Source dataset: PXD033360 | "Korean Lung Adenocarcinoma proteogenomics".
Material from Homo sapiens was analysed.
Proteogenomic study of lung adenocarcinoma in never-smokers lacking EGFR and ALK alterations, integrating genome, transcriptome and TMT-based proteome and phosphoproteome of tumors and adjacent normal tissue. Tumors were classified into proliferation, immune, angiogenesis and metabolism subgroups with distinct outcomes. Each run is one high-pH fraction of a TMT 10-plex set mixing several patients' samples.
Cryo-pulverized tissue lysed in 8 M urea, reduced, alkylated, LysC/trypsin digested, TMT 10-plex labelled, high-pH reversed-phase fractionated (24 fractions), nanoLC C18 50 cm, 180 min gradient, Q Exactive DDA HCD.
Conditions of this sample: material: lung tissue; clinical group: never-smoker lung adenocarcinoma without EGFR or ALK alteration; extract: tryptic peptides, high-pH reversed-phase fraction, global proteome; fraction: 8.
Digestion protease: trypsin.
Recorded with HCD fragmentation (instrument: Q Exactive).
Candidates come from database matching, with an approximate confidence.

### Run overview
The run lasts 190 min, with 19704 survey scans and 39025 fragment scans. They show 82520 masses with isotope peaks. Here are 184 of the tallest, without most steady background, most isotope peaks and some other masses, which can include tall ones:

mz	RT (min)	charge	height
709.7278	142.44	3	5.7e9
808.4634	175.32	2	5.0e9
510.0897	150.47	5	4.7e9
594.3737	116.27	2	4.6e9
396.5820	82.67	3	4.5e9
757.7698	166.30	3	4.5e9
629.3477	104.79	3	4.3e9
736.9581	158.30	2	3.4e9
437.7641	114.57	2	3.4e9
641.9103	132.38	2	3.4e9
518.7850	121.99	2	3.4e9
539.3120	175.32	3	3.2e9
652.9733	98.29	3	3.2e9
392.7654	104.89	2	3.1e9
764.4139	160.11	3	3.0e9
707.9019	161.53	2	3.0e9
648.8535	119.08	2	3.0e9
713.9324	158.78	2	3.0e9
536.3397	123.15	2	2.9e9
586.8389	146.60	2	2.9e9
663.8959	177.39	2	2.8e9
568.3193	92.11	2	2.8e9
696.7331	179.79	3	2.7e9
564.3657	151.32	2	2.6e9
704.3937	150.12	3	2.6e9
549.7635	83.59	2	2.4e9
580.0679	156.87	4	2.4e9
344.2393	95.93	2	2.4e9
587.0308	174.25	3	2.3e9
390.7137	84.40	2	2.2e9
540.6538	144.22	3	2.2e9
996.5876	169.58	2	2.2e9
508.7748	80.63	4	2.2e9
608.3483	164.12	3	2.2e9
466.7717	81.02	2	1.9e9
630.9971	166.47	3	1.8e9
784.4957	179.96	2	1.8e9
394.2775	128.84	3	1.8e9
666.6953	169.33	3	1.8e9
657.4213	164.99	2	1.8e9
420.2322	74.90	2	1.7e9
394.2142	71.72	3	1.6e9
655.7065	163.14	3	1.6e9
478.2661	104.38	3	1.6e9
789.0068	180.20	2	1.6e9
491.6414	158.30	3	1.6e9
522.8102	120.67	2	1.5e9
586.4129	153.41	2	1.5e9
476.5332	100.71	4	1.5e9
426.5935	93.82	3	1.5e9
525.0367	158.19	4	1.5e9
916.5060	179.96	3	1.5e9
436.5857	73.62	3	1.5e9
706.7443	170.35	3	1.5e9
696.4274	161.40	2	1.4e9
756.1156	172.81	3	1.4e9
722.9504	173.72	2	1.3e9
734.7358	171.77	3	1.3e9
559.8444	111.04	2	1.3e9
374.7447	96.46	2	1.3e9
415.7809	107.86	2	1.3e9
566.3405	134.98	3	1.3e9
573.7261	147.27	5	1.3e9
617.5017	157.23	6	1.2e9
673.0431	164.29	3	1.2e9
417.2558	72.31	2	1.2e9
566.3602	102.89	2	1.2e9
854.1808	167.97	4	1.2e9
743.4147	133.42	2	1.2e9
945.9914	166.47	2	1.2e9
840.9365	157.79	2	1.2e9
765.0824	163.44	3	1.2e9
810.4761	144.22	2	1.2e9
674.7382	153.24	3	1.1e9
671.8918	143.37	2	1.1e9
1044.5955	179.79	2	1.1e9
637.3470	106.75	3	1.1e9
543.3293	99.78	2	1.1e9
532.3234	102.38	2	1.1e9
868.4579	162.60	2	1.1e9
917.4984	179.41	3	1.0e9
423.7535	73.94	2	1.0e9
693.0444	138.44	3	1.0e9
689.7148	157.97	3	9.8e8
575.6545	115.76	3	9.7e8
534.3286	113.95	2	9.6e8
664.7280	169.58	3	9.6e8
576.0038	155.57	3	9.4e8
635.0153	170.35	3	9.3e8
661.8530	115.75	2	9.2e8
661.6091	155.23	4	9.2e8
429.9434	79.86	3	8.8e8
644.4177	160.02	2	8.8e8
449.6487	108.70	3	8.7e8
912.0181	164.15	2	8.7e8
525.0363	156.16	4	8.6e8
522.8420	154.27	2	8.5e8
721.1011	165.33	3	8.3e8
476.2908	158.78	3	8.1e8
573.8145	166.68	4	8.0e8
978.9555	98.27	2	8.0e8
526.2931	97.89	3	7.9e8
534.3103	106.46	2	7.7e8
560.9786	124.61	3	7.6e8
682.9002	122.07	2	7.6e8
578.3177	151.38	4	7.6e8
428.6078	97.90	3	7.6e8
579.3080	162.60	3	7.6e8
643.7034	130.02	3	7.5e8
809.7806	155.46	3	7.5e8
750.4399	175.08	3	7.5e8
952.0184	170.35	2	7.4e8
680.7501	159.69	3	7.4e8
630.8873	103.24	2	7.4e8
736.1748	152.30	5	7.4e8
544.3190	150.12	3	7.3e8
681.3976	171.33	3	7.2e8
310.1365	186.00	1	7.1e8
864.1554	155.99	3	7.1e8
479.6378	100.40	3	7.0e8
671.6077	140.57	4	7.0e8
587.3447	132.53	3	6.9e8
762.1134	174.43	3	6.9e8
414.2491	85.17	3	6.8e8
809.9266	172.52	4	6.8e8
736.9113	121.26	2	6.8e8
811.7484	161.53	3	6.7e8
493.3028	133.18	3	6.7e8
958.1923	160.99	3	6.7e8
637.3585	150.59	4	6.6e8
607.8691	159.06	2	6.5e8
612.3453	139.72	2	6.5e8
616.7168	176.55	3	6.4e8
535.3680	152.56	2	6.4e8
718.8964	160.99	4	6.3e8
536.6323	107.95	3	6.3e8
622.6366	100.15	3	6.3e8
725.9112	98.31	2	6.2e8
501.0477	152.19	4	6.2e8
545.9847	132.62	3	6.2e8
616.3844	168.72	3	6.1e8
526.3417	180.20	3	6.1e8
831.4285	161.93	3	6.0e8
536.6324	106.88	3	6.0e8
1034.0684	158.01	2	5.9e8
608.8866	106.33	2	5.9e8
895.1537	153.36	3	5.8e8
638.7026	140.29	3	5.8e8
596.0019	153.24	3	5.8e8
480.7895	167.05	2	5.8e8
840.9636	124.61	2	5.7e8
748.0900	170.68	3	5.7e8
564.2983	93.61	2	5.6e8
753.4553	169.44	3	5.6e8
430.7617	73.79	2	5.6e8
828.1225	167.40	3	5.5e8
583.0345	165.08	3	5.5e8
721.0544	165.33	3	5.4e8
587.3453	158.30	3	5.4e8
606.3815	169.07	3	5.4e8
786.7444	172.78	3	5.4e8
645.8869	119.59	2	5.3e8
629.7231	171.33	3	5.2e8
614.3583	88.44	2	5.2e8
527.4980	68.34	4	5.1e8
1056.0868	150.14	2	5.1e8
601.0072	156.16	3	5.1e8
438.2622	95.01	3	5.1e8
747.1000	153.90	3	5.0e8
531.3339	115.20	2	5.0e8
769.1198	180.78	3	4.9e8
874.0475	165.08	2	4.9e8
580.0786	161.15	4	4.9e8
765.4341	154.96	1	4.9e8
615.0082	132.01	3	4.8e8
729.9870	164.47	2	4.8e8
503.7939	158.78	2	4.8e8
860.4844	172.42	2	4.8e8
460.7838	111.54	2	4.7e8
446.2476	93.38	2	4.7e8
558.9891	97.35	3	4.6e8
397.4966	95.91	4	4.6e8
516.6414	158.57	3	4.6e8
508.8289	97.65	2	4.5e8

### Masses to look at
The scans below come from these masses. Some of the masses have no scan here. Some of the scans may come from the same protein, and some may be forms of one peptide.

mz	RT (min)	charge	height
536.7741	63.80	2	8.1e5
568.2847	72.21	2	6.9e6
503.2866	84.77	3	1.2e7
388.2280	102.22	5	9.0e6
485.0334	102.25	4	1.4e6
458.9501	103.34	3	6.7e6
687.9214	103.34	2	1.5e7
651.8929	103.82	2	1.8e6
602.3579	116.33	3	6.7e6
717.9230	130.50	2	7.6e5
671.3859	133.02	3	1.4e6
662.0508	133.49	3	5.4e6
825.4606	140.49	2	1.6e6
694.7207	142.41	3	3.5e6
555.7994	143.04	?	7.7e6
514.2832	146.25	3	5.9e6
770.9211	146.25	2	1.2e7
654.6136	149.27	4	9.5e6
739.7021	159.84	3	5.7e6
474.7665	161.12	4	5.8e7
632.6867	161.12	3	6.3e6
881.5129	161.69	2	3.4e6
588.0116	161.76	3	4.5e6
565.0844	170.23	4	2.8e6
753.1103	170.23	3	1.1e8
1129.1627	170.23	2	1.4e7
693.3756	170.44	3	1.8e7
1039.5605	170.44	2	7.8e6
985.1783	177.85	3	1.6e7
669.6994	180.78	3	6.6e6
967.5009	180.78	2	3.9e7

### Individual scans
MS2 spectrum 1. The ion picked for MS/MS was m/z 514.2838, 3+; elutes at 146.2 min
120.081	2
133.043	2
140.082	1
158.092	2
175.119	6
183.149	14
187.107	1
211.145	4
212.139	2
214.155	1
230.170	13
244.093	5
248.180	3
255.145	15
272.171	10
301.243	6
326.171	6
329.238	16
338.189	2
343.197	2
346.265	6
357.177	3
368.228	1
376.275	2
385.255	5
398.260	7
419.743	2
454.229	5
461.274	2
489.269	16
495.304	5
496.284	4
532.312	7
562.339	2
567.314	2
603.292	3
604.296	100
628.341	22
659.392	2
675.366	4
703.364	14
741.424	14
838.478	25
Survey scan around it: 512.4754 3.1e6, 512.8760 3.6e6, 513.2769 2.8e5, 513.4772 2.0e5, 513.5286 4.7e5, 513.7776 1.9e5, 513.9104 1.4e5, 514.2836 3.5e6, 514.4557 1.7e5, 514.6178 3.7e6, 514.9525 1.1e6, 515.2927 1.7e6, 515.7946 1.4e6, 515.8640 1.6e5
Explained peaks: 175.119 (y1); 272.171 (y2); 385.255 (y3); 628.341 (y5); 741.424 (y6); 838.478 (y7); 419.743 (y7(2+)); 329.238 (b1); 489.269 (b2); 604.296 (b3); 703.364 (b4); 158.092 (y1-NH3); 255.145 (y2-NH3); 368.228 (y3-NH3); 495.304 (y4-H2O); 496.284 (y4-NH3); 301.243 (a1); 461.274 (a2); 675.366 (a4); 183.149 (internal PL-CO); 211.145 (internal PL); 244.093 (internal DQ); 326.171 (internal PLD); 357.177 (internal LDQ); 454.229 (internal PLDQ); 567.314 (internal PLDQL); 133.043 (Imm-C(cam)); 230.170 (intact tag)
Sequence: (tmt)-VC(cam)DVPLDQLPR (high, 99%)
Protein: Bisphosphoglycerate mutase (BPGM, P07738)

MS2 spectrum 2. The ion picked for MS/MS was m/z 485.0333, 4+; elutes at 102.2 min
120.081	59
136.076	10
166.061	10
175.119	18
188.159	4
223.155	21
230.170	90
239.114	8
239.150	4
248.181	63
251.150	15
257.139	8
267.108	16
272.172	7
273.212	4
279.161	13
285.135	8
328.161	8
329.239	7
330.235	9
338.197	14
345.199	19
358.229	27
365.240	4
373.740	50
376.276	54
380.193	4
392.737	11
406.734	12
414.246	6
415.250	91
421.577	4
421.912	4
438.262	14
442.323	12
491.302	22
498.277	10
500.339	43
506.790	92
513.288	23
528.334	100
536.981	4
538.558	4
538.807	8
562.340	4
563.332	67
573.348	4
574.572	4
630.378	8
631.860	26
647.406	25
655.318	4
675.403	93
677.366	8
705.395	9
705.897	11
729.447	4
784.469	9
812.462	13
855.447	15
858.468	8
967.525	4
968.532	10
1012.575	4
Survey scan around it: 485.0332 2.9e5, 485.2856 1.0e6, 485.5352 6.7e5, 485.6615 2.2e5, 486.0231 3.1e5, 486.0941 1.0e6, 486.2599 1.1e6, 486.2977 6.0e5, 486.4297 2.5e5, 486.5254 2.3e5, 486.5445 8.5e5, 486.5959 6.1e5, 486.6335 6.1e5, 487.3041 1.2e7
Explained peaks: 376.276 (y1); 491.302 (y2); 647.406 (y3); 373.740 (y4(2+)); 438.262 (y5(2+)); 1012.575 (y6); 506.790 (y6(2+)); 338.197 (y6(3+)); 563.332 (y7(2+)); 631.860 (y8(2+)); 421.577 (y8(3+)); 705.395 (y9(2+)); 358.229 (b1); 415.250 (b2); 528.334 (b3); 675.403 (b4); 812.462 (b5); 406.734 (b5(2+)); 630.378 (y3-NH3); 729.447 (y4-NH3); 498.277 (y6-NH3(2+)); 330.235 (a1); 500.339 (a3); 784.469 (a5); 223.155 (internal HI-CO); 239.114 (internal HE-CO); 251.150 (internal HI); 257.139 (internal FH-CO); 267.108 (internal HE); 285.135 (internal FH); 380.193 (internal IHE); 120.081 (Imm-F); 230.170 (intact tag); 421.912 (y8(3+) iso1); 705.897 (y9(2+) iso1)
Sequence: (tmt)-QGIFHIHEVRDK(tmt) (high, 99%)
Protein: Acyl-coenzyme A thioesterase 9, mitochondrial (ACOT9, Q9Y305)

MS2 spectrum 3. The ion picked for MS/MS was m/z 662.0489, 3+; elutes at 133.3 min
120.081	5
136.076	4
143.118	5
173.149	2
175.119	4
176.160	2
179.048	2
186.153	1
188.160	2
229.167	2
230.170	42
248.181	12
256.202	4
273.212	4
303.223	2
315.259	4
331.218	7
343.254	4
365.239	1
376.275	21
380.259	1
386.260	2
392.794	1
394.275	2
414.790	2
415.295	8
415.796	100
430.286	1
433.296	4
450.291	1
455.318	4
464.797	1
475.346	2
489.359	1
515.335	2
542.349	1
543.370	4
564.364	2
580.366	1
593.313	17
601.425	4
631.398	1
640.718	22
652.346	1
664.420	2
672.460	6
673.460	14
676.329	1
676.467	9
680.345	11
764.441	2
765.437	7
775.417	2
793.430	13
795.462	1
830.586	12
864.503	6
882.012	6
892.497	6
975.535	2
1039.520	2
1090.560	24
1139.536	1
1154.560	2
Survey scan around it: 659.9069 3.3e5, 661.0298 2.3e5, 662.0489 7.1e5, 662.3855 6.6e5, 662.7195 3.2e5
Explained peaks: 376.275 (y1); 830.586 (y3); 415.796 (y3(2+)); 331.218 (b1); 593.313 (b3); 680.345 (b4); 793.430 (b5); 892.497 (b6); 1154.560 (b8); 464.797 (y4-NH3(2+)); 775.417 (b5-H2O); 975.535 (b7-CH4SO); 1090.560 (b8-CH4SO); 303.223 (a1); 450.291 (a2); 652.346 (a4); 765.437 (a5); 864.503 (a6); 640.718 (prec-CH4SO(3+)); 455.318 (internal PK(tmt)); 120.081 (Imm-F); 230.170 (intact tag)
Sequence: (tmt)-TFDSIVM(ox)DPK(tmt)K(tmt) (high, 99%)
Protein: Protein disulfide-isomerase A4 (PDIA4, P13667)

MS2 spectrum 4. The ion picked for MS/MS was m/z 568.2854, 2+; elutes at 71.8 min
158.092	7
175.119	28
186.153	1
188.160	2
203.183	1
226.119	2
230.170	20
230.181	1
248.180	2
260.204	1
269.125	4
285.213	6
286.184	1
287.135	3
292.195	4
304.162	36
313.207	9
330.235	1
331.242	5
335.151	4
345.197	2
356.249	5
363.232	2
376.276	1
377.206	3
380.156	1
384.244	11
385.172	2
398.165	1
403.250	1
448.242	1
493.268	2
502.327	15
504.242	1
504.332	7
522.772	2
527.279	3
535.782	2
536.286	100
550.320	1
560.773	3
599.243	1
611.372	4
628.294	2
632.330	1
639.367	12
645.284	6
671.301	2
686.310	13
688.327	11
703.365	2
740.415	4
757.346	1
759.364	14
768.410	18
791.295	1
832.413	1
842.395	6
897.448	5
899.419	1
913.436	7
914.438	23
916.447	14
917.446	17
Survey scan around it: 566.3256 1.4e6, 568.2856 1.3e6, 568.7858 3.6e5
Explained peaks: 175.119 (y1); 304.162 (y2); 504.242 (y4); 688.327 (y6); 759.364 (y7); 377.206 (b1); 448.242 (b2); 632.330 (b4); 703.365 (b5); 832.413 (b6); 158.092 (y1-NH3); 287.135 (y2-NH3); 671.301 (y6-NH3); 384.244 (b2-CH4SO); 639.367 (b5-CH4SO); 768.410 (b6-CH4SO); 897.448 (b7-CH4SO); 536.286 (prec-CH4SO(2+)); 385.172 (internal PSAE); 230.170 (intact tag)
Sequence: (tmt)-M(ox)APSAEER (high, 99%)
Protein: Acyl-coenzyme A thioesterase 9, mitochondrial (ACOT9, Q9Y305)

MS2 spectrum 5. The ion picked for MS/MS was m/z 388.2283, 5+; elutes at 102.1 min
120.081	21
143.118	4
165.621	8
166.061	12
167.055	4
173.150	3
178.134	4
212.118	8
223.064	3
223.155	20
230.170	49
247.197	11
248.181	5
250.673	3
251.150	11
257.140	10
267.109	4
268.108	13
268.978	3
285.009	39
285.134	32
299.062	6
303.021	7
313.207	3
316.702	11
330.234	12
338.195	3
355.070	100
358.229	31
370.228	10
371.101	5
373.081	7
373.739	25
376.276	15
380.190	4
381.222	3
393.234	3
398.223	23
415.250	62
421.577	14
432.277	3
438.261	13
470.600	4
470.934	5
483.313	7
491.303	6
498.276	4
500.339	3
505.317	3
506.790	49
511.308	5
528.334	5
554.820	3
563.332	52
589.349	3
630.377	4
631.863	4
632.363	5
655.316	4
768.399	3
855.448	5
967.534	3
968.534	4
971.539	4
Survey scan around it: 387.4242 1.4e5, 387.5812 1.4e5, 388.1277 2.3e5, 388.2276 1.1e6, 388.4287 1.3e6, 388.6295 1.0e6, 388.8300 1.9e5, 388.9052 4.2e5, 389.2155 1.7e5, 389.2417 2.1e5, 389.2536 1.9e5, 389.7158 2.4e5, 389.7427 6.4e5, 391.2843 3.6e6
Same neutral mass as scan 2, at another charge and at about the same time. Shared peaks include scan 2's y2, y4(2+), y5(2+), y6(2+), y6(3+), y7(2+), y8(2+) and y8(3+).
Explained peaks: 376.276 (y1); 491.303 (y2); 373.739 (y4(2+)); 438.261 (y5(2+)); 506.790 (y6(2+)); 338.195 (y6(3+)); 563.332 (y7(2+)); 631.863 (y8(2+)); 421.577 (y8(3+)); 470.600 (y9(3+)); 358.229 (b1); 415.250 (b2); 528.334 (b3); 630.377 (y3-NH3); 498.276 (y6-NH3(2+)); 554.820 (y7-NH3(2+)); 398.223 (b2-NH3); 511.308 (b3-NH3); 330.234 (a1); 500.339 (a3); 223.155 (internal HI-CO); 251.150 (internal HI); 257.140 (internal FH-CO); 267.109 (internal HE); 285.134 (internal FH); 380.190 (internal IHE); 120.081 (Imm-F); 230.170 (intact tag); 470.934 (y9(3+) iso1); 632.363 (y8(2+) iso1)
Sequence: (tmt)-QGIFHIHEVRDK(tmt) (high, 99%)
Protein: Acyl-coenzyme A thioesterase 9, mitochondrial (ACOT9, Q9Y305)

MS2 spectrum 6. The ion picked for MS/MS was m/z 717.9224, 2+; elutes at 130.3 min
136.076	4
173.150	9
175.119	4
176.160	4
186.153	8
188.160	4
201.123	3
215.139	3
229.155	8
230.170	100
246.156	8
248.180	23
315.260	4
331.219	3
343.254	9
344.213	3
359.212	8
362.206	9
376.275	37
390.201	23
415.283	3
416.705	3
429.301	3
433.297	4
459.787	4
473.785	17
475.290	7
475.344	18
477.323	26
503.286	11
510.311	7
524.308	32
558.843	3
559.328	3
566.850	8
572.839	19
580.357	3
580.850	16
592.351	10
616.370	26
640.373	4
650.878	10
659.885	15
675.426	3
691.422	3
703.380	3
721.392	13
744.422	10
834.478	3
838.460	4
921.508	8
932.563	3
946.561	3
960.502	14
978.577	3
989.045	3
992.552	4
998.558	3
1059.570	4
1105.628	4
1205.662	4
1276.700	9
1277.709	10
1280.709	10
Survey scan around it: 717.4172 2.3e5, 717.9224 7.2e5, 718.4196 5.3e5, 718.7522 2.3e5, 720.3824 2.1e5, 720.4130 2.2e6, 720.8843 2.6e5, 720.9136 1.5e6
Explained peaks: 376.275 (y1); 475.344 (y2); 691.422 (y4); 932.563 (y6); 390.201 (b1); 503.286 (b2); 616.370 (b3); 744.422 (b4); 960.502 (b6); 1059.570 (b7); 362.206 (a1); 475.290 (a2); 230.170 (intact tag)
Sequence: (tmt)-C(cam)ILQTDVK(tmt) (fairly high, 95%)
Protein: Nuclear speckle splicing regulatory protein 1 (NSRP1, Q9H0G5)
Probably co-isolated: (tmt)-EK(tmt)TETLASLEDTK(tmt), 3+, precursor 718.08. Ions: 477.323 (y2); 592.351 (y3); 721.392 (y4); 834.478 (y5); 921.508 (y6); 946.561 (b4); 992.552 (y7); 1105.628 (y8)

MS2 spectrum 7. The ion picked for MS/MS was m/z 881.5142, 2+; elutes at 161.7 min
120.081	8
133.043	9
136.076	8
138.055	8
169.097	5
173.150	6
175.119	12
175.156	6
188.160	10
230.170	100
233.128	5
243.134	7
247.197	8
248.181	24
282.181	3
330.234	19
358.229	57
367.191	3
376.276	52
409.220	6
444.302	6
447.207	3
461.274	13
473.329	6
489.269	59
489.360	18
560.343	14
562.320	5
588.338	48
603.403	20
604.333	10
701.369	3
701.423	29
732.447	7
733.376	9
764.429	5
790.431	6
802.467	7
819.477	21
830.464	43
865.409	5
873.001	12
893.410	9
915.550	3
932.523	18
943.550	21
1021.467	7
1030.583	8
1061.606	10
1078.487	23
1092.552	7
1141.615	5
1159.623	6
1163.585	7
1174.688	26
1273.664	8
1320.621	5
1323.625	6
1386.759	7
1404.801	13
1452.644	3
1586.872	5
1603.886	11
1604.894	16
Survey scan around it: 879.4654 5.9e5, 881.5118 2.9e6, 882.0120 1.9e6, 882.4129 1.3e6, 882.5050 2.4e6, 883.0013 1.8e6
Explained peaks: 376.276 (y1); 489.360 (y2); 603.403 (y3); 732.447 (y4); 819.477 (y5); 1061.606 (y7); 1174.688 (y8); 1404.801 (y10); 358.229 (b1); 489.269 (b2); 588.338 (b3); 701.423 (b4); 830.464 (b5); 943.550 (b6); 1030.583 (b7); 1159.623 (b8); 1273.664 (b9); 1386.759 (b10); 1141.615 (b8-H2O); 330.234 (a1); 461.274 (a2); 560.343 (a3); 802.467 (a5); 915.550 (a6); 873.001 (prec-NH3(2+)); 243.134 (internal LE); 230.170 (intact tag)
Sequence: (tmt)-QMVLELSENLK(tmt) (high, 99%)
Protein: CMP-N-acetylneuraminate-beta-galactosamide-alpha-2,3-sialyltransferase 1 (ST3GAL1, Q11201)
Probably co-isolated: (tmt)-TLC(cam)EC(cam)AGGLEC(cam)AC(cam)PALLEYAR, 3+, precursor 881.75. Ions: 175.119 (y1); 409.220 (y3); 444.302 (b2); 604.333 (b3); 733.376 (b4); 764.429 (y6); 893.410 (b5); 932.523 (y8); 1021.467 (b7); 1078.487 (b8); 1092.552 (y9); 1163.585 (y10); 1320.621 (b10); 1323.625 (y11)

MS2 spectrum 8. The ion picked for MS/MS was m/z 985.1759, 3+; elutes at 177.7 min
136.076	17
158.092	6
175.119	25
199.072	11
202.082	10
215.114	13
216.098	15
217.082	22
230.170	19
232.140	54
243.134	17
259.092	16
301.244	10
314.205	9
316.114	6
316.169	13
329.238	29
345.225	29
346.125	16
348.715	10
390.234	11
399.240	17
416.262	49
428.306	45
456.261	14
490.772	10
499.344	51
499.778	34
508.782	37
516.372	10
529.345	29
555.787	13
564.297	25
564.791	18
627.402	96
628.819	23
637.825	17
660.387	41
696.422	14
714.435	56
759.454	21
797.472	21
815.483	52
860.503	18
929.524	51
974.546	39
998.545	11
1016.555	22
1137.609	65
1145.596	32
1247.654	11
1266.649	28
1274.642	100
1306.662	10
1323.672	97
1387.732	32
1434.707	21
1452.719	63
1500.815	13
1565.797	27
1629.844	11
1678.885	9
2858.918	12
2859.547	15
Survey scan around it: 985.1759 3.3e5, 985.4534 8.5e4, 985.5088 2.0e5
Explained peaks: no assignments
Sequence: unidentified
A peptide near this m/z would explain some peaks: (tmt)-VVAQSTNSEEIIEGEYNTVMLAIGR, 3+, precursor 984.85. Ions: 175.119 (y1); 232.140 (y2); 345.225 (y3); 416.262 (y4); 428.306 (b2); 499.344 (b3); 529.345 (y5); 627.402 (b4); 660.387 (y6); 714.435 (b5); 759.454 (y7); 815.483 (b6); 860.503 (y8); 929.524 (b7); 974.546 (y9); 1016.555 (b8); 1137.609 (y10); 1145.596 (b9); 1266.649 (y11); 1274.642 (b10); 1323.672 (y12); 1387.732 (b11); 1452.719 (y13); 1500.815 (b12); 1565.797 (y14); 1629.844 (b13); 1678.885 (y15)

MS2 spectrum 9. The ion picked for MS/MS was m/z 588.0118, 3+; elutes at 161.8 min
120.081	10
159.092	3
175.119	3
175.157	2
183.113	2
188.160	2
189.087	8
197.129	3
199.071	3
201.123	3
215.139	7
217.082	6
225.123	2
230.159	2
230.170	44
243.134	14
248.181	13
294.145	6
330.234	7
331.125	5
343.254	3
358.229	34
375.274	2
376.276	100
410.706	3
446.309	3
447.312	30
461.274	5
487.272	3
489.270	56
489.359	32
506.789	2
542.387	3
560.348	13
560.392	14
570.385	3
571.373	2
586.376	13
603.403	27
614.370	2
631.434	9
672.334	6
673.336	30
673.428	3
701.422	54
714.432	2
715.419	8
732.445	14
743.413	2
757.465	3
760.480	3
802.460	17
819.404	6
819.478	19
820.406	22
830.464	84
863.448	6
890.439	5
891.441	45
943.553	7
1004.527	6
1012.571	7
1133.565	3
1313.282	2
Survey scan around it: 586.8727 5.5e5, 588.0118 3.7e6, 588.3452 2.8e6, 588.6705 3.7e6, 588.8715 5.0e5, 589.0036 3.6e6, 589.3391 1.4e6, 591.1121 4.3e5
Same neutral mass as scan 7, in a different charge state and at about the same time. Recurring here: scan 7's b4, b5, b6, y1, y2, y3, y4 and y5.
Explained peaks: 376.276 (y1); 489.359 (y2); 603.403 (y3); 732.445 (y4); 819.478 (y5); 358.229 (b1); 489.270 (b2); 701.422 (b4); 830.464 (b5); 943.553 (b6); 586.376 (y3-NH3); 714.432 (y4-H2O); 715.419 (y4-NH3); 1012.571 (b7-H2O); 330.234 (a1); 461.274 (a2); 560.348 (a3); 673.428 (a4); 183.113 (internal LS-H2O); 189.087 (internal SE-CO); 199.071 (internal SE-H2O); 201.123 (internal LS); 215.139 (internal LE-CO); 217.082 (internal SE); 225.123 (internal LE-H2O); 243.134 (internal LE); 331.125 (internal SEN); 230.170 (intact tag)
Sequence: (tmt)-QMVLELSENLK(tmt) (high, 99%)
Protein: CMP-N-acetylneuraminate-beta-galactosamide-alpha-2,3-sialyltransferase 1 (ST3GAL1, Q11201)

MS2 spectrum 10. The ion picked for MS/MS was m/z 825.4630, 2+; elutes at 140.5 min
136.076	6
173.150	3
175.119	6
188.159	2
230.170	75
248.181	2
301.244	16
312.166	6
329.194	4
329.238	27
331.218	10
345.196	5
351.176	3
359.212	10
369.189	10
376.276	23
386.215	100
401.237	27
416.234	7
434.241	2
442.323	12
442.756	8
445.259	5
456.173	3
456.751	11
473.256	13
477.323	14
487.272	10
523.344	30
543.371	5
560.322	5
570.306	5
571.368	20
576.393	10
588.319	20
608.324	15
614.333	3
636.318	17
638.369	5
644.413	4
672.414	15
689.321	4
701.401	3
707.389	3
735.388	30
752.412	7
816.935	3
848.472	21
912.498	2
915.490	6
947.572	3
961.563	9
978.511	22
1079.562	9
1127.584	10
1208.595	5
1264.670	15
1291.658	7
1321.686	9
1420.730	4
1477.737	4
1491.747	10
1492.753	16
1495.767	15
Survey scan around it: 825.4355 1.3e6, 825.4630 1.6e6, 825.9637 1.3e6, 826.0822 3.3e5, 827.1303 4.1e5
Explained peaks: 376.276 (y1); 523.344 (y2); 638.369 (y3); 752.412 (y4); 978.511 (y6); 1079.562 (y7); 1208.595 (y8); 1321.686 (y9); 329.238 (b1); 442.323 (b2); 571.368 (b3); 672.414 (b4); 1127.584 (b8); 735.388 (y4-NH3); 301.244 (a1); 543.371 (a3); 456.173 (internal PEND); 230.170 (intact tag)
Sequence: (tmt)-VIETPENDFK(tmt) (high, 99%)
Protein: Nuclear speckle splicing regulatory protein 1 (NSRP1, Q9H0G5)

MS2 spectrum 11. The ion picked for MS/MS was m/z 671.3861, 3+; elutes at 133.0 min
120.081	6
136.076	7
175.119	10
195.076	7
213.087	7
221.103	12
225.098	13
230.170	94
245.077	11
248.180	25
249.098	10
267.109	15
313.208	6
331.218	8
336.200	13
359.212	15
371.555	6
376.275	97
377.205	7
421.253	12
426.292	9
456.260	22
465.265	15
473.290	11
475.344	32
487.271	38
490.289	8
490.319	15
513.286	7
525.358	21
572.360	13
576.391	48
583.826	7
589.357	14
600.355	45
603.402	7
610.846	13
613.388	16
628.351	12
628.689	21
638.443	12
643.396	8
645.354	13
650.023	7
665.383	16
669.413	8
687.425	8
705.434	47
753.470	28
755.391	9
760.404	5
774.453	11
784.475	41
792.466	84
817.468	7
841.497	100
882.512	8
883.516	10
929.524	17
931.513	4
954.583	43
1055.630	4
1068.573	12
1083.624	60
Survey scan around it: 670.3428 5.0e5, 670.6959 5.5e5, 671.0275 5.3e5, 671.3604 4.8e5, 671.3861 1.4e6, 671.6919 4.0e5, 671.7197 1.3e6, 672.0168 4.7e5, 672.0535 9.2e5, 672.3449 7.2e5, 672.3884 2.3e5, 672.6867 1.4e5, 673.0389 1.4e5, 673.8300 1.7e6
Explained peaks: 376.275 (y1); 475.344 (y2); 576.391 (y3); 705.434 (y4); 792.466 (y5); 929.524 (y6); 465.265 (y6(2+)); 359.212 (b1); 487.271 (b2); 600.355 (b3); 784.475 (b5); 841.497 (b6); 954.583 (b7); 1083.624 (b8); 610.846 (b9(2+)); 687.425 (y4-H2O); 774.453 (y5-H2O); 456.260 (y6-H2O(2+)); 645.354 (b10-H2O(2+)); 760.404 (b12-H2O(2+)); 331.218 (a1); 572.360 (a3); 1055.630 (a8); 665.383 (prec-H2O(3+)); 225.098 (internal HS); 249.098 (internal EH-H2O); 267.109 (internal EH); 230.170 (intact tag)
Sequence: (tmt)-EQLALGLEHSETVK(tmt) (high, 99%)
Protein: Thioredoxin domain-containing protein 5 (TXNDC5, Q8NBS9)

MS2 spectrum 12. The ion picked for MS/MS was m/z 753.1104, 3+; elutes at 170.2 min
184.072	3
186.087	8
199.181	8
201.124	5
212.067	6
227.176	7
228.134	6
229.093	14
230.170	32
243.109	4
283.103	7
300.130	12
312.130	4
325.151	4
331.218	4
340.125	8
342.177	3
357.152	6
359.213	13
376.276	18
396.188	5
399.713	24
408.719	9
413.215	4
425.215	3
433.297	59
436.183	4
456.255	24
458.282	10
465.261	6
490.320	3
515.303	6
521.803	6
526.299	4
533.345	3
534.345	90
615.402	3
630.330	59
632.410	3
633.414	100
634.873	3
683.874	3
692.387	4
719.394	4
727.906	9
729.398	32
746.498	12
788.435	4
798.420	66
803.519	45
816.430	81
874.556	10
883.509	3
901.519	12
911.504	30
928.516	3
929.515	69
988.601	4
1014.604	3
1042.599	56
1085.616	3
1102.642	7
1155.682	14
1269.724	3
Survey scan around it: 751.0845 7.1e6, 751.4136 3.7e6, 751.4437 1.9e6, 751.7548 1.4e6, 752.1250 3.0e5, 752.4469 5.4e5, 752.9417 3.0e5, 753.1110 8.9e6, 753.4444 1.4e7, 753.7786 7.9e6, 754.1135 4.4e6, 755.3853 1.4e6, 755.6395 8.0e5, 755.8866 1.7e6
Explained peaks: 376.276 (y1); 433.297 (y2); 534.345 (y3); 633.414 (y4); 746.498 (y5); 803.519 (y6); 874.556 (y7); 988.601 (y8); 1102.642 (y9); 359.213 (b1); 458.282 (b2); 515.303 (b3); 630.330 (b4); 729.398 (b5); 816.430 (b6); 929.515 (b7); 1042.599 (b8); 1155.682 (b9); 1269.724 (b10); 615.402 (y4-H2O); 1085.616 (y9-NH3); 798.420 (b6-H2O); 911.504 (b7-H2O); 331.218 (a1); 788.435 (a6); 901.519 (a7); 1014.604 (a8); 186.087 (internal NA); 199.181 (internal IL-CO); 201.124 (internal SI); 227.176 (internal IL); 228.134 (internal IN); 229.093 (internal NN); 243.109 (internal NAG); 300.130 (internal NNA); 342.177 (internal INN); 357.152 (internal NNAG); 413.215 (internal INNA); 230.170 (intact tag)
Sequence: (tmt)-EVGDVSILINNAGIVTGK(tmt) (high, 99%)
Protein: Epidermal retinol dehydrogenase 2 (SDR16C5, Q8N3Y7)

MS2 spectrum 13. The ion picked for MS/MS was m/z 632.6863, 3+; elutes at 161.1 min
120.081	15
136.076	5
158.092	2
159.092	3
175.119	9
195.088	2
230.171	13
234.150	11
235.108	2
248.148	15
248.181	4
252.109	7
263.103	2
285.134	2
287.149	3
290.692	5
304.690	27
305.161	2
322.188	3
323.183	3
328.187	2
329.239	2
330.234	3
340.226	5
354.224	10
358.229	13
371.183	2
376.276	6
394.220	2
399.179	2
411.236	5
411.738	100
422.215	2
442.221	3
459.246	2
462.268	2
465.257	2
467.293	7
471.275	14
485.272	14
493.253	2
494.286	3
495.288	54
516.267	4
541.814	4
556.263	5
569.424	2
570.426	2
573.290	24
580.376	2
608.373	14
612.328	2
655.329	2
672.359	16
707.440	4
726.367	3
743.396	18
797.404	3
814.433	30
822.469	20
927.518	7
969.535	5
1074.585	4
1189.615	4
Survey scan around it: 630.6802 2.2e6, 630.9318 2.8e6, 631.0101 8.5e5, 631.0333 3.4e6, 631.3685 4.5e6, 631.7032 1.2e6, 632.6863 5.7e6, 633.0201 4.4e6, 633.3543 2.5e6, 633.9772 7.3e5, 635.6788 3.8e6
Explained peaks: 175.119 (y1); 322.188 (y2); 459.246 (y3); 516.267 (y4); 573.290 (y5); 287.149 (y5(2+)); 672.359 (y6); 743.396 (y7); 814.433 (y8); 927.518 (y9); 1074.585 (y10); 1189.615 (y11); 358.229 (b1); 495.288 (b2); 248.148 (b2(2+)); 608.373 (b3); 304.690 (b3(2+)); 707.440 (b4); 354.224 (b4(2+)); 822.469 (b5); 411.738 (b5(2+)); 969.535 (b6); 485.272 (b6(2+)); 541.814 (b7(2+)); 158.092 (y1-NH3); 305.161 (y2-NH3); 442.221 (y3-NH3); 556.263 (y5-NH3); 655.329 (y6-NH3); 726.367 (y7-NH3); 797.404 (y8-NH3); 330.234 (a1); 467.293 (a2); 580.376 (a3); 195.088 (internal GH); 235.108 (internal DF-CO); 252.109 (internal GGH); 263.103 (internal DF); 285.134 (internal HF); 328.187 (internal LVD); 399.179 (internal GGHF); 120.081 (Imm-F); 230.171 (intact tag)
Sequence: (tmt)-QHLVDFLAAVGGHFR (high, 99%)
Protein: Tyrosine--tRNA ligase, mitochondrial (YARS2, Q9Y2Z4)

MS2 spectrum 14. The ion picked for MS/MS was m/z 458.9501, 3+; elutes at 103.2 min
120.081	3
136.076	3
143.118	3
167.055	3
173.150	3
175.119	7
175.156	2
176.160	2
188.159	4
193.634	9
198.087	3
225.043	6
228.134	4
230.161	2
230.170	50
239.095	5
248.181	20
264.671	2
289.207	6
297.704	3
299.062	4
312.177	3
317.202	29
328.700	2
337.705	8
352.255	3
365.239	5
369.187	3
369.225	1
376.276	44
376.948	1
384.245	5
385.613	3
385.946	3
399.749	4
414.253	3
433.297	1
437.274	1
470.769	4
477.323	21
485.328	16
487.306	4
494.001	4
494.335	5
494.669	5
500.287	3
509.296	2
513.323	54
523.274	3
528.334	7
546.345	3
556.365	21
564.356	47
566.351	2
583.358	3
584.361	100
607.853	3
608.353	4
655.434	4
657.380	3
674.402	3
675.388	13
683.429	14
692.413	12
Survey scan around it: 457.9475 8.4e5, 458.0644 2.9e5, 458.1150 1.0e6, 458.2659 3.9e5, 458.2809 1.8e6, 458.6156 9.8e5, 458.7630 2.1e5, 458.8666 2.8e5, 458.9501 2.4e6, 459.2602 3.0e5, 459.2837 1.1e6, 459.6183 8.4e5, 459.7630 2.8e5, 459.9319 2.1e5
Explained peaks: 376.276 (y1); 477.323 (y2); 564.356 (y3); 692.413 (y4); 317.202 (b1); 414.253 (b2); 513.323 (b3); 584.361 (b4); 683.429 (b5); 230.161 (y2-H2O(2+)); 546.345 (y3-H2O); 674.402 (y4-H2O); 675.388 (y4-NH3); 337.705 (y4-H2O(2+)); 566.351 (b4-H2O); 289.207 (a1); 485.328 (a3); 556.365 (a4); 655.434 (a5); 228.134 (internal VQ); 230.170 (intact tag)
Sequence: (tmt)-SPVAVQSTK(tmt) (high, 99%)
Protein: Delta(3,5)-Delta(2,4)-dienoyl-CoA isomerase, mitochondrial (ECH1, Q13011)

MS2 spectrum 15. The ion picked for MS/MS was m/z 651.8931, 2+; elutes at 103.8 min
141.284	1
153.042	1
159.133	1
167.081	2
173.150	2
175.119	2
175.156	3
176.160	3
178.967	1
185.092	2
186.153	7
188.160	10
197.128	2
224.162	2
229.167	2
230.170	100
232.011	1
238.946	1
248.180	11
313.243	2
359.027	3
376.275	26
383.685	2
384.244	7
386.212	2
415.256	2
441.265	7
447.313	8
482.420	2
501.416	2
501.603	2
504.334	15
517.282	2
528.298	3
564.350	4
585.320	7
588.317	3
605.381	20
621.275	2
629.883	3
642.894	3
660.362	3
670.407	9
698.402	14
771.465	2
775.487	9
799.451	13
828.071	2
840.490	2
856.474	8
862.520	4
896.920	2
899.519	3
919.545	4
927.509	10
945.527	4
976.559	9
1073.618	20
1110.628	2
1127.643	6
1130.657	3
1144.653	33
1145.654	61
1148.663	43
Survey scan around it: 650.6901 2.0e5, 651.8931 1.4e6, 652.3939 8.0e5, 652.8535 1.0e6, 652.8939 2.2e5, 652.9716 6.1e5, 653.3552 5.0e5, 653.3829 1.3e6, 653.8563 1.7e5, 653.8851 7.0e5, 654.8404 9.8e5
Explained peaks: 376.275 (y1); 447.313 (y2); 504.334 (y3); 605.381 (y4); 775.487 (y6); 862.520 (y7); 919.545 (y8); 976.559 (y9); 384.244 (b2); 441.265 (b3); 528.298 (b4); 585.320 (b5); 698.402 (b6); 799.451 (b7); 856.474 (b8); 927.509 (b9); 670.407 (a6); 899.519 (a9); 230.170 (intact tag)
Sequence: (tmt)-PGGSGLTGAK(tmt) (high, 99%)
Protein: Exosome complex component RRP43 (EXOSC8, Q96B26)

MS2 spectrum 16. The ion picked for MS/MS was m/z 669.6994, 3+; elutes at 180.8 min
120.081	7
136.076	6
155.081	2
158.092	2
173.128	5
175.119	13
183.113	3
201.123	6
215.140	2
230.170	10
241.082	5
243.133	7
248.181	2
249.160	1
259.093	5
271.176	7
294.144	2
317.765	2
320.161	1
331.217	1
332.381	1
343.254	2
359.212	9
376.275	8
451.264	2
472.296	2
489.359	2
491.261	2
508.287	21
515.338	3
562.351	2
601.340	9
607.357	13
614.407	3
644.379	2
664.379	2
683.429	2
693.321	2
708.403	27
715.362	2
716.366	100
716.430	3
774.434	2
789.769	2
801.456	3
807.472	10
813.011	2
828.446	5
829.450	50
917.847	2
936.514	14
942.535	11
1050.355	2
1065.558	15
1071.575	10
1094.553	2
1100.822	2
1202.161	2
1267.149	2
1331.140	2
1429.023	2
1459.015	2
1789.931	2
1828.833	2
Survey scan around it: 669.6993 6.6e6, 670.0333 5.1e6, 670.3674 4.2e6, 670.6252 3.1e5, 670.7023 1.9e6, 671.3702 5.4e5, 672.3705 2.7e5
Explained peaks: 175.119 (y1); 451.264 (y3); 508.287 (y4); 607.357 (y5); 708.403 (y6); 807.472 (y7); 936.514 (y8); 1065.558 (y9); 359.212 (b1); 472.296 (b2); 601.340 (b3); 716.366 (b4); 829.450 (b5); 942.535 (b6); 1071.575 (b7); 158.092 (y1-NH3); 271.176 (y2-NH3); 491.261 (y4-NH3); 331.217 (a1); 801.456 (a5); 173.128 (internal VT-CO); 183.113 (internal VT-H2O); 201.123 (internal VT); 215.140 (internal IE-CO); 241.082 (internal EE-H2O); 243.133 (internal IE); 259.093 (internal EE); 320.161 (internal VGY); 136.076 (Imm-Y); 230.170 (intact tag)
Sequence: (tmt)-EIEDIIEEVTVGYIR (high, 99%)
Protein: Ras GTPase-activating-like protein IQGAP2 (IQGAP2, Q13576)

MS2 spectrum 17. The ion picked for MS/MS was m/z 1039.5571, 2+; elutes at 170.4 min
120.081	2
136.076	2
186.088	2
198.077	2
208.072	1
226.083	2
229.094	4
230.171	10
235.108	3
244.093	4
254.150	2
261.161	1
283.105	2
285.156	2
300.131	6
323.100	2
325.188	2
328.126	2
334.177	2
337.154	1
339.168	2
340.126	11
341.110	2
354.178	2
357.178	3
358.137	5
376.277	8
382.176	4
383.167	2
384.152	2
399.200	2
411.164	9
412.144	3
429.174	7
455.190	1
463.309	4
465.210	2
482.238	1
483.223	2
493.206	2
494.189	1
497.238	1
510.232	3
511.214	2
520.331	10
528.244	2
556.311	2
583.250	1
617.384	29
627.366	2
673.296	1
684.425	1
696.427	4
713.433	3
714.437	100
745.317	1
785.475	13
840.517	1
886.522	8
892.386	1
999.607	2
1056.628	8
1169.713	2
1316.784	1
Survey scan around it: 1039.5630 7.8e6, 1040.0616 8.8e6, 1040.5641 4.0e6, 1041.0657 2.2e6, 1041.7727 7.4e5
Explained peaks: 376.277 (y1); 463.309 (y2); 520.331 (y3); 617.384 (y4); 714.437 (y5); 785.475 (y6); 886.522 (y7); 999.607 (y8); 1056.628 (y9); 1169.713 (y10); 1316.784 (y11); 244.093 (b2); 358.137 (b3); 429.174 (b4); 528.244 (b5); 696.427 (y5-H2O); 226.083 (b2-H2O); 340.126 (b3-H2O); 341.110 (b3-NH3); 411.164 (b4-H2O); 412.144 (b4-NH3); 510.232 (b5-H2O); 511.214 (b5-NH3); 673.296 (b6-H2O); 745.317 (b7-NH3); 892.386 (b8-NH3); 186.088 (internal NA); 229.094 (internal NN); 235.108 (internal YA); 261.161 (internal FL); 285.156 (internal NAV); 300.131 (internal NNA); 334.177 (internal AVY); 339.168 (internal PPGS); 382.176 (internal YAF); 399.200 (internal NNAV); 120.081 (Imm-F); 136.076 (Imm-Y); 230.171 (intact tag)
Sequence: ENNAVYAFLGLTAPPGSK(tmt) (high, 99%)
Protein: Adapter SH3BGRL (SH3BGRL, O75368)

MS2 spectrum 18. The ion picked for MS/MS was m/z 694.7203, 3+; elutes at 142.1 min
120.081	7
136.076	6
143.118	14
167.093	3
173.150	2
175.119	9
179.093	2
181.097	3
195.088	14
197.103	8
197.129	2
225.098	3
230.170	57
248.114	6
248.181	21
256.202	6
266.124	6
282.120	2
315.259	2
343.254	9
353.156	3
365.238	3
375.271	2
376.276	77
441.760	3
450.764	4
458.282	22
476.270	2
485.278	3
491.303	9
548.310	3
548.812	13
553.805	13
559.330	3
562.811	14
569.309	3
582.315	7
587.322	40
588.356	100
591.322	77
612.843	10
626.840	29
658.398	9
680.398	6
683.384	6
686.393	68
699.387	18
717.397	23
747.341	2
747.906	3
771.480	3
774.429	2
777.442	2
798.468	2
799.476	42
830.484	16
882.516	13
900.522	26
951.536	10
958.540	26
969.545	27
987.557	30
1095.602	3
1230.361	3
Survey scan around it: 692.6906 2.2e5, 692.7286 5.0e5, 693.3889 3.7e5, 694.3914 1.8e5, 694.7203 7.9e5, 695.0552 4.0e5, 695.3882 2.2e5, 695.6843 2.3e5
Explained peaks: 376.276 (y1); 491.303 (y2); 588.356 (y3); 717.397 (y4); 830.484 (y5); 958.540 (y7); 1095.602 (y8); 548.310 (y8(2+)); 343.254 (b1); 458.282 (b2); 587.322 (b3); 686.393 (b4); 799.476 (b5); 900.522 (b6); 987.557 (b7); 562.811 (b8(2+)); 591.322 (b9(2+)); 626.840 (b10(2+)); 683.384 (b11(2+)); 747.906 (b12(2+)); 699.387 (y4-H2O); 569.309 (b3-H2O); 882.516 (b6-H2O); 969.545 (b7-H2O); 553.805 (b8-H2O(2+)); 582.315 (b9-H2O(2+)); 315.259 (a1); 559.330 (a3); 658.398 (a4); 771.480 (a5); 167.093 (internal HG-CO); 195.088 (internal HG); 197.103 (internal SH-CO); 225.098 (internal SH); 266.124 (internal HGA); 282.120 (internal SHG); 353.156 (internal SHGA); 230.170 (intact tag)
Sequence: (tmt)-LDEVITSHGAIEPDK(tmt) (high, 99%)
Protein: Glycylpeptide N-tetradecanoyltransferase 2 (NMT2, O60551)

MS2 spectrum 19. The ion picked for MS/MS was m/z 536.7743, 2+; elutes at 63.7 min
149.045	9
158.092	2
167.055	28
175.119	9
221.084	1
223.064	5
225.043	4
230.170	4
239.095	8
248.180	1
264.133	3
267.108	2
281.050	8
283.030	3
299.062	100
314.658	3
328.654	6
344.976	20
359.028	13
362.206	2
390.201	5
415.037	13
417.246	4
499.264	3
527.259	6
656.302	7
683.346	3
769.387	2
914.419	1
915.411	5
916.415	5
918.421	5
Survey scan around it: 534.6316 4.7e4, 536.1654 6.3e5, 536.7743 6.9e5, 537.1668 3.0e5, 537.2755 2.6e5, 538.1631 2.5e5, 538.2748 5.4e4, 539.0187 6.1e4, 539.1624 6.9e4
Explained peaks: no assignments
Sequence: none found

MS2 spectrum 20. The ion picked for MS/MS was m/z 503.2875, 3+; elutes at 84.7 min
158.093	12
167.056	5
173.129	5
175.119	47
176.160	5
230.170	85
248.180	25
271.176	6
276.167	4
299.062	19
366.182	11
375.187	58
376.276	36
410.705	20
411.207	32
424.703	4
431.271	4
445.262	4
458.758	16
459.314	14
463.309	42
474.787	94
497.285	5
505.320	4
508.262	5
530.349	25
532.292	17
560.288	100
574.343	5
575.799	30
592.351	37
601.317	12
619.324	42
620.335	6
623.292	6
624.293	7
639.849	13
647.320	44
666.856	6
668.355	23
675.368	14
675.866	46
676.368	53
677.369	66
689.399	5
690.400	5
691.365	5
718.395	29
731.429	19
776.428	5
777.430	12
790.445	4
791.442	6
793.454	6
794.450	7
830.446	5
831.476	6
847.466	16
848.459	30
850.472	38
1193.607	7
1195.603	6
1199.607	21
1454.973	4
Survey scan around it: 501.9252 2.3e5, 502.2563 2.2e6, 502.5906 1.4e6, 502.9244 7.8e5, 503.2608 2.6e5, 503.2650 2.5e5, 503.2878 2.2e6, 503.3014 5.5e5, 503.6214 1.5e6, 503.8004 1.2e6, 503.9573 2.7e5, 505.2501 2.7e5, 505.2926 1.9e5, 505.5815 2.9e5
Explained peaks: 376.276 (y1); 463.309 (y2); 592.351 (y3); 431.271 (y5(2+)); 474.787 (y6(2+)); 445.262 (b3); 560.288 (b4); 647.320 (b5); 458.758 (b7(2+)); 574.343 (y3-H2O); 731.429 (y4-NH3); 532.292 (a4); 619.324 (a5); 497.285 (prec-H2O(3+)); 230.170 (intact tag)
Sequence: (tmt)-GTGDSLRESK(tmt) (high, 99%)
Protein: Serine/arginine-rich splicing factor 11 (SRSF11, Q05519)

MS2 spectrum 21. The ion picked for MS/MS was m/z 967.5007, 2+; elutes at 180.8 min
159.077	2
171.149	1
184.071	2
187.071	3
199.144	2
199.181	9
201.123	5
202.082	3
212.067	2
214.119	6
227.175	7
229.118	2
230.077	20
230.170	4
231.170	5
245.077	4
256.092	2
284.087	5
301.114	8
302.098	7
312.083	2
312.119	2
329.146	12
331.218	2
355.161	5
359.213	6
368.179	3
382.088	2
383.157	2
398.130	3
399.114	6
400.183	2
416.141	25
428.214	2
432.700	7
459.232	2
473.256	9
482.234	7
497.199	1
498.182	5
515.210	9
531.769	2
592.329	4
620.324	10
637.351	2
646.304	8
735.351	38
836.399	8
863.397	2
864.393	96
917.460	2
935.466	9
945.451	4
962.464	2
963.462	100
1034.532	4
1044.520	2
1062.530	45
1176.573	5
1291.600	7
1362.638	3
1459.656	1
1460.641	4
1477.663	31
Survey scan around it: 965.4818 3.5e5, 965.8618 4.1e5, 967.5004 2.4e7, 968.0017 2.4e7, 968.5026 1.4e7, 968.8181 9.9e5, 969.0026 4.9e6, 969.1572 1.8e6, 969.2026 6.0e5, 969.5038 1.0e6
Explained peaks: 231.170 (y2); 359.213 (b1); 473.256 (b2); 620.324 (b3); 735.351 (b4); 864.393 (b5); 963.462 (b6); 1062.530 (b7); 1176.573 (b8); 1291.600 (b9); 1362.638 (b10); 1477.663 (b11); 945.451 (b6-H2O); 1044.520 (b7-H2O); 1459.656 (b11-H2O); 1460.641 (b11-NH3); 331.218 (a1); 592.329 (a3); 836.399 (a5); 935.466 (a6); 1034.532 (a7); 159.077 (internal DA-CO); 171.149 (internal VV-CO); 187.071 (internal DA); 199.144 (internal VV); 199.181 (internal II-CO); 201.123 (internal EV-CO); 202.082 (internal ND-CO); 214.119 (internal VN); 227.175 (internal II); 229.118 (internal EV); 230.077 (internal ND); 245.077 (internal DE); 301.114 (internal NDA); 302.098 (internal DAD); 329.146 (internal VND); 400.183 (internal VNDA); 416.141 (internal NDAD); 428.214 (internal VVND); 230.170 (intact tag)
Sequence: (tmt)-ENFDEVVNDADIILV (high, 99%)
Protein: Protein disulfide-isomerase A4 (PDIA4, P13667)

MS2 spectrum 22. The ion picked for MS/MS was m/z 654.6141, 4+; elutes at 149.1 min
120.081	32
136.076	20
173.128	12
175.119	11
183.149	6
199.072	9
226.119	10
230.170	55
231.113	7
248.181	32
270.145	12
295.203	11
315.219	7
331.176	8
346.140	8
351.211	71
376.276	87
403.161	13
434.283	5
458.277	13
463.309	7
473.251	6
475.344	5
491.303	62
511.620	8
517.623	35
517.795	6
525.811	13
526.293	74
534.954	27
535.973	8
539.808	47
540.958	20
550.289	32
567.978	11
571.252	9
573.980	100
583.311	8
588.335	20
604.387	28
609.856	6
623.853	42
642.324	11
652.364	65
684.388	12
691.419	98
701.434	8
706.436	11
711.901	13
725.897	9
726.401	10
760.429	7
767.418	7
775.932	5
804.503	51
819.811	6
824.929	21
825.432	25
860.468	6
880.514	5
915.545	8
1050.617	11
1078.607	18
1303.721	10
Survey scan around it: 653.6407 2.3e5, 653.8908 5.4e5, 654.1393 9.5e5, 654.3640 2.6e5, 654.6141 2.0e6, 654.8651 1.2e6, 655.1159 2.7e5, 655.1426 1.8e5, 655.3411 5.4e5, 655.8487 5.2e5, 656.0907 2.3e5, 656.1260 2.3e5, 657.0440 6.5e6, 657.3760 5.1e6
Explained peaks: 376.276 (y1); 491.303 (y2); 604.387 (y3); 691.419 (y4); 804.503 (y5); 351.211 (b4(2+)); 915.545 (b6); 458.277 (b6(2+)); 1078.607 (b7); 539.808 (b7(2+)); 588.335 (b8(2+)); 623.853 (b9(2+)); 1303.721 (b10); 652.364 (b10(2+)); 725.897 (b11(2+)); 684.388 (b4-NH3); 1050.617 (a7); 226.119 (internal PAG); 120.081 (Imm-F); 136.076 (Imm-Y); 230.170 (intact tag); 726.401 (b11(2+) iso1)
Sequence: (tmt)-VRTDITYPAGFM(ox)DVISIDK(tmt) (fairly high, 90%)
Protein: Small ribosomal subunit protein eS4, X isoform (RPS4X, P62701)

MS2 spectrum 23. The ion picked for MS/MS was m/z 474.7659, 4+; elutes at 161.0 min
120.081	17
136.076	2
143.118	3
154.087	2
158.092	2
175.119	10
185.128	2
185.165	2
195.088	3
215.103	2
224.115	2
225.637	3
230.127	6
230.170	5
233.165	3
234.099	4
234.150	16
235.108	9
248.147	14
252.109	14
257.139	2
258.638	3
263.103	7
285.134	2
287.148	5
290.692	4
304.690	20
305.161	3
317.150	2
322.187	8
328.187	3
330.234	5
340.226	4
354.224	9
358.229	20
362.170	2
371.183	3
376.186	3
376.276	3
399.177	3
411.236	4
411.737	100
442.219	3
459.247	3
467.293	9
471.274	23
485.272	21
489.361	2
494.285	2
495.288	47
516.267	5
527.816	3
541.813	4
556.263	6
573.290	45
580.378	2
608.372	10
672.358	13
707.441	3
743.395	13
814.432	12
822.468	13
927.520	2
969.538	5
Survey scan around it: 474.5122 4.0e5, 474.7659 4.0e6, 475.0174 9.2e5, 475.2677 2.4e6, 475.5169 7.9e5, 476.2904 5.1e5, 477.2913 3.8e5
The same neutral mass as scan 13, at another charge and at about the same time. The peaks in common include that scan's y3, y4, y5, y5(2+), y6, y7, y8 and y9.
Explained peaks: 175.119 (y1); 322.187 (y2); 459.247 (y3); 230.127 (y3(2+)); 516.267 (y4); 258.638 (y4(2+)); 573.290 (y5); 287.148 (y5(2+)); 672.358 (y6); 743.395 (y7); 814.432 (y8); 927.520 (y9); 358.229 (b1); 495.288 (b2); 248.147 (b2(2+)); 608.372 (b3); 304.690 (b3(2+)); 707.441 (b4); 354.224 (b4(2+)); 822.468 (b5); 411.737 (b5(2+)); 969.538 (b6); 485.272 (b6(2+)); 541.813 (b7(2+)); 158.092 (y1-NH3); 305.161 (y2-NH3); 442.219 (y3-NH3); 556.263 (y5-NH3); 330.234 (a1); 467.293 (a2); 580.378 (a3); 185.128 (internal LA); 195.088 (internal GH); 215.103 (internal VD); 235.108 (internal DF-CO); 252.109 (internal GGH); 257.139 (internal HF-CO); 263.103 (internal DF); 285.134 (internal HF); 328.187 (internal LVD); 362.170 (internal VDF); 376.186 (internal DFL); 399.177 (internal GGHF); 120.081 (Imm-F); 230.170 (intact tag)
Sequence: (tmt)-QHLVDFLAAVGGHFR (high, 99%)
Protein: Tyrosine--tRNA ligase, mitochondrial (YARS2, Q9Y2Z4)

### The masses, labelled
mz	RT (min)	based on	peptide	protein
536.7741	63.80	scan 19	not assigned	-
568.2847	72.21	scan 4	(tmt)-M(ox)APSAEER	ACOT9
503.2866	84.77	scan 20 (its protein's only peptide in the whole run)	(tmt)-GTGDSLRESK(tmt)	SRSF11 (rests on one peptide)
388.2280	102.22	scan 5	(tmt)-QGIFHIHEVRDK(tmt)	ACOT9
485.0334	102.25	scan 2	(tmt)-QGIFHIHEVRDK(tmt)	ACOT9
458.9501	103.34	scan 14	(tmt)-SPVAVQSTK(tmt)	ECH1
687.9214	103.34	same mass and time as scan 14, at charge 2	(tmt)-SPVAVQSTK(tmt)	ECH1
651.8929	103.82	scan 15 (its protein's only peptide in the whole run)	(tmt)-PGGSGLTGAK(tmt)	EXOSC8 (rests on one peptide)
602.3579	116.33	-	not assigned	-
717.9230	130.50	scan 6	(tmt)-C(cam)ILQTDVK(tmt)	NSRP1
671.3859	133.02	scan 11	(tmt)-EQLALGLEHSETVK(tmt)	TXNDC5
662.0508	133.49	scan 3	(tmt)-TFDSIVM(ox)DPK(tmt)K(tmt)	PDIA4
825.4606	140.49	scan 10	(tmt)-VIETPENDFK(tmt)	NSRP1
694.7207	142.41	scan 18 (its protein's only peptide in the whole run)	(tmt)-LDEVITSHGAIEPDK(tmt)	NMT2 (rests on one peptide)
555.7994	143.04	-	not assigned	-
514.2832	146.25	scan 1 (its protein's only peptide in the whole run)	(tmt)-VC(cam)DVPLDQLPR	BPGM (rests on one peptide)
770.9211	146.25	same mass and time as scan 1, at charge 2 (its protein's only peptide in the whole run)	(tmt)-VC(cam)DVPLDQLPR	BPGM (rests on one peptide)
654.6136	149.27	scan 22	(tmt)-VRTDITYPAGFM(ox)DVISIDK(tmt)	RPS4X
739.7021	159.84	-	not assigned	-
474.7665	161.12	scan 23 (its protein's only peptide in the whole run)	(tmt)-QHLVDFLAAVGGHFR	YARS2 (rests on one peptide)
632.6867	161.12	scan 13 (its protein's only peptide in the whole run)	(tmt)-QHLVDFLAAVGGHFR	YARS2 (rests on one peptide)
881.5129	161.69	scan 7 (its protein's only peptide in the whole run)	(tmt)-QMVLELSENLK(tmt)	ST3GAL1 (rests on one peptide)
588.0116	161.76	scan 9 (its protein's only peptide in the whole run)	(tmt)-QMVLELSENLK(tmt)	ST3GAL1 (rests on one peptide)
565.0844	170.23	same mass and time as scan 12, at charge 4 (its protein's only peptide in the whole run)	(tmt)-EVGDVSILINNAGIVTGK(tmt)	SDR16C5 (rests on one peptide)
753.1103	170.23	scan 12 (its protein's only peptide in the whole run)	(tmt)-EVGDVSILINNAGIVTGK(tmt)	SDR16C5 (rests on one peptide)
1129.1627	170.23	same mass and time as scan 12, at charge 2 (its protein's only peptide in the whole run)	(tmt)-EVGDVSILINNAGIVTGK(tmt)	SDR16C5 (rests on one peptide)
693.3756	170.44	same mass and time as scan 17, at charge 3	ENNAVYAFLGLTAPPGSK(tmt)	SH3BGRL
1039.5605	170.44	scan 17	ENNAVYAFLGLTAPPGSK(tmt)	SH3BGRL
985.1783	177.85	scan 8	not assigned	-
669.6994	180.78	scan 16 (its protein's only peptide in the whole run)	(tmt)-EIEDIIEEVTVGYIR	IQGAP2 (rests on one peptide)
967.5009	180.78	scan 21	(tmt)-ENFDEVVNDADIILV	PDIA4

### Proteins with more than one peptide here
- Scans 2, 4 and 5: 2 peptides of Acyl-coenzyme A thioesterase 9, mitochondrial (ACOT9, Q9Y305). These scans cover residues 32-43 and 251-258 of its 439 residues.
- Scans 3 and 21: 2 peptides of Protein disulfide-isomerase A4 (PDIA4, P13667). These scans cover residues 185-199 and 534-544 of its 645 residues.
- Scans 6 and 10: 2 peptides of Nuclear speckle splicing regulatory protein 1 (NSRP1, Q9H0G5). These scans cover residues 232-239 and 272-281 of its 558 residues.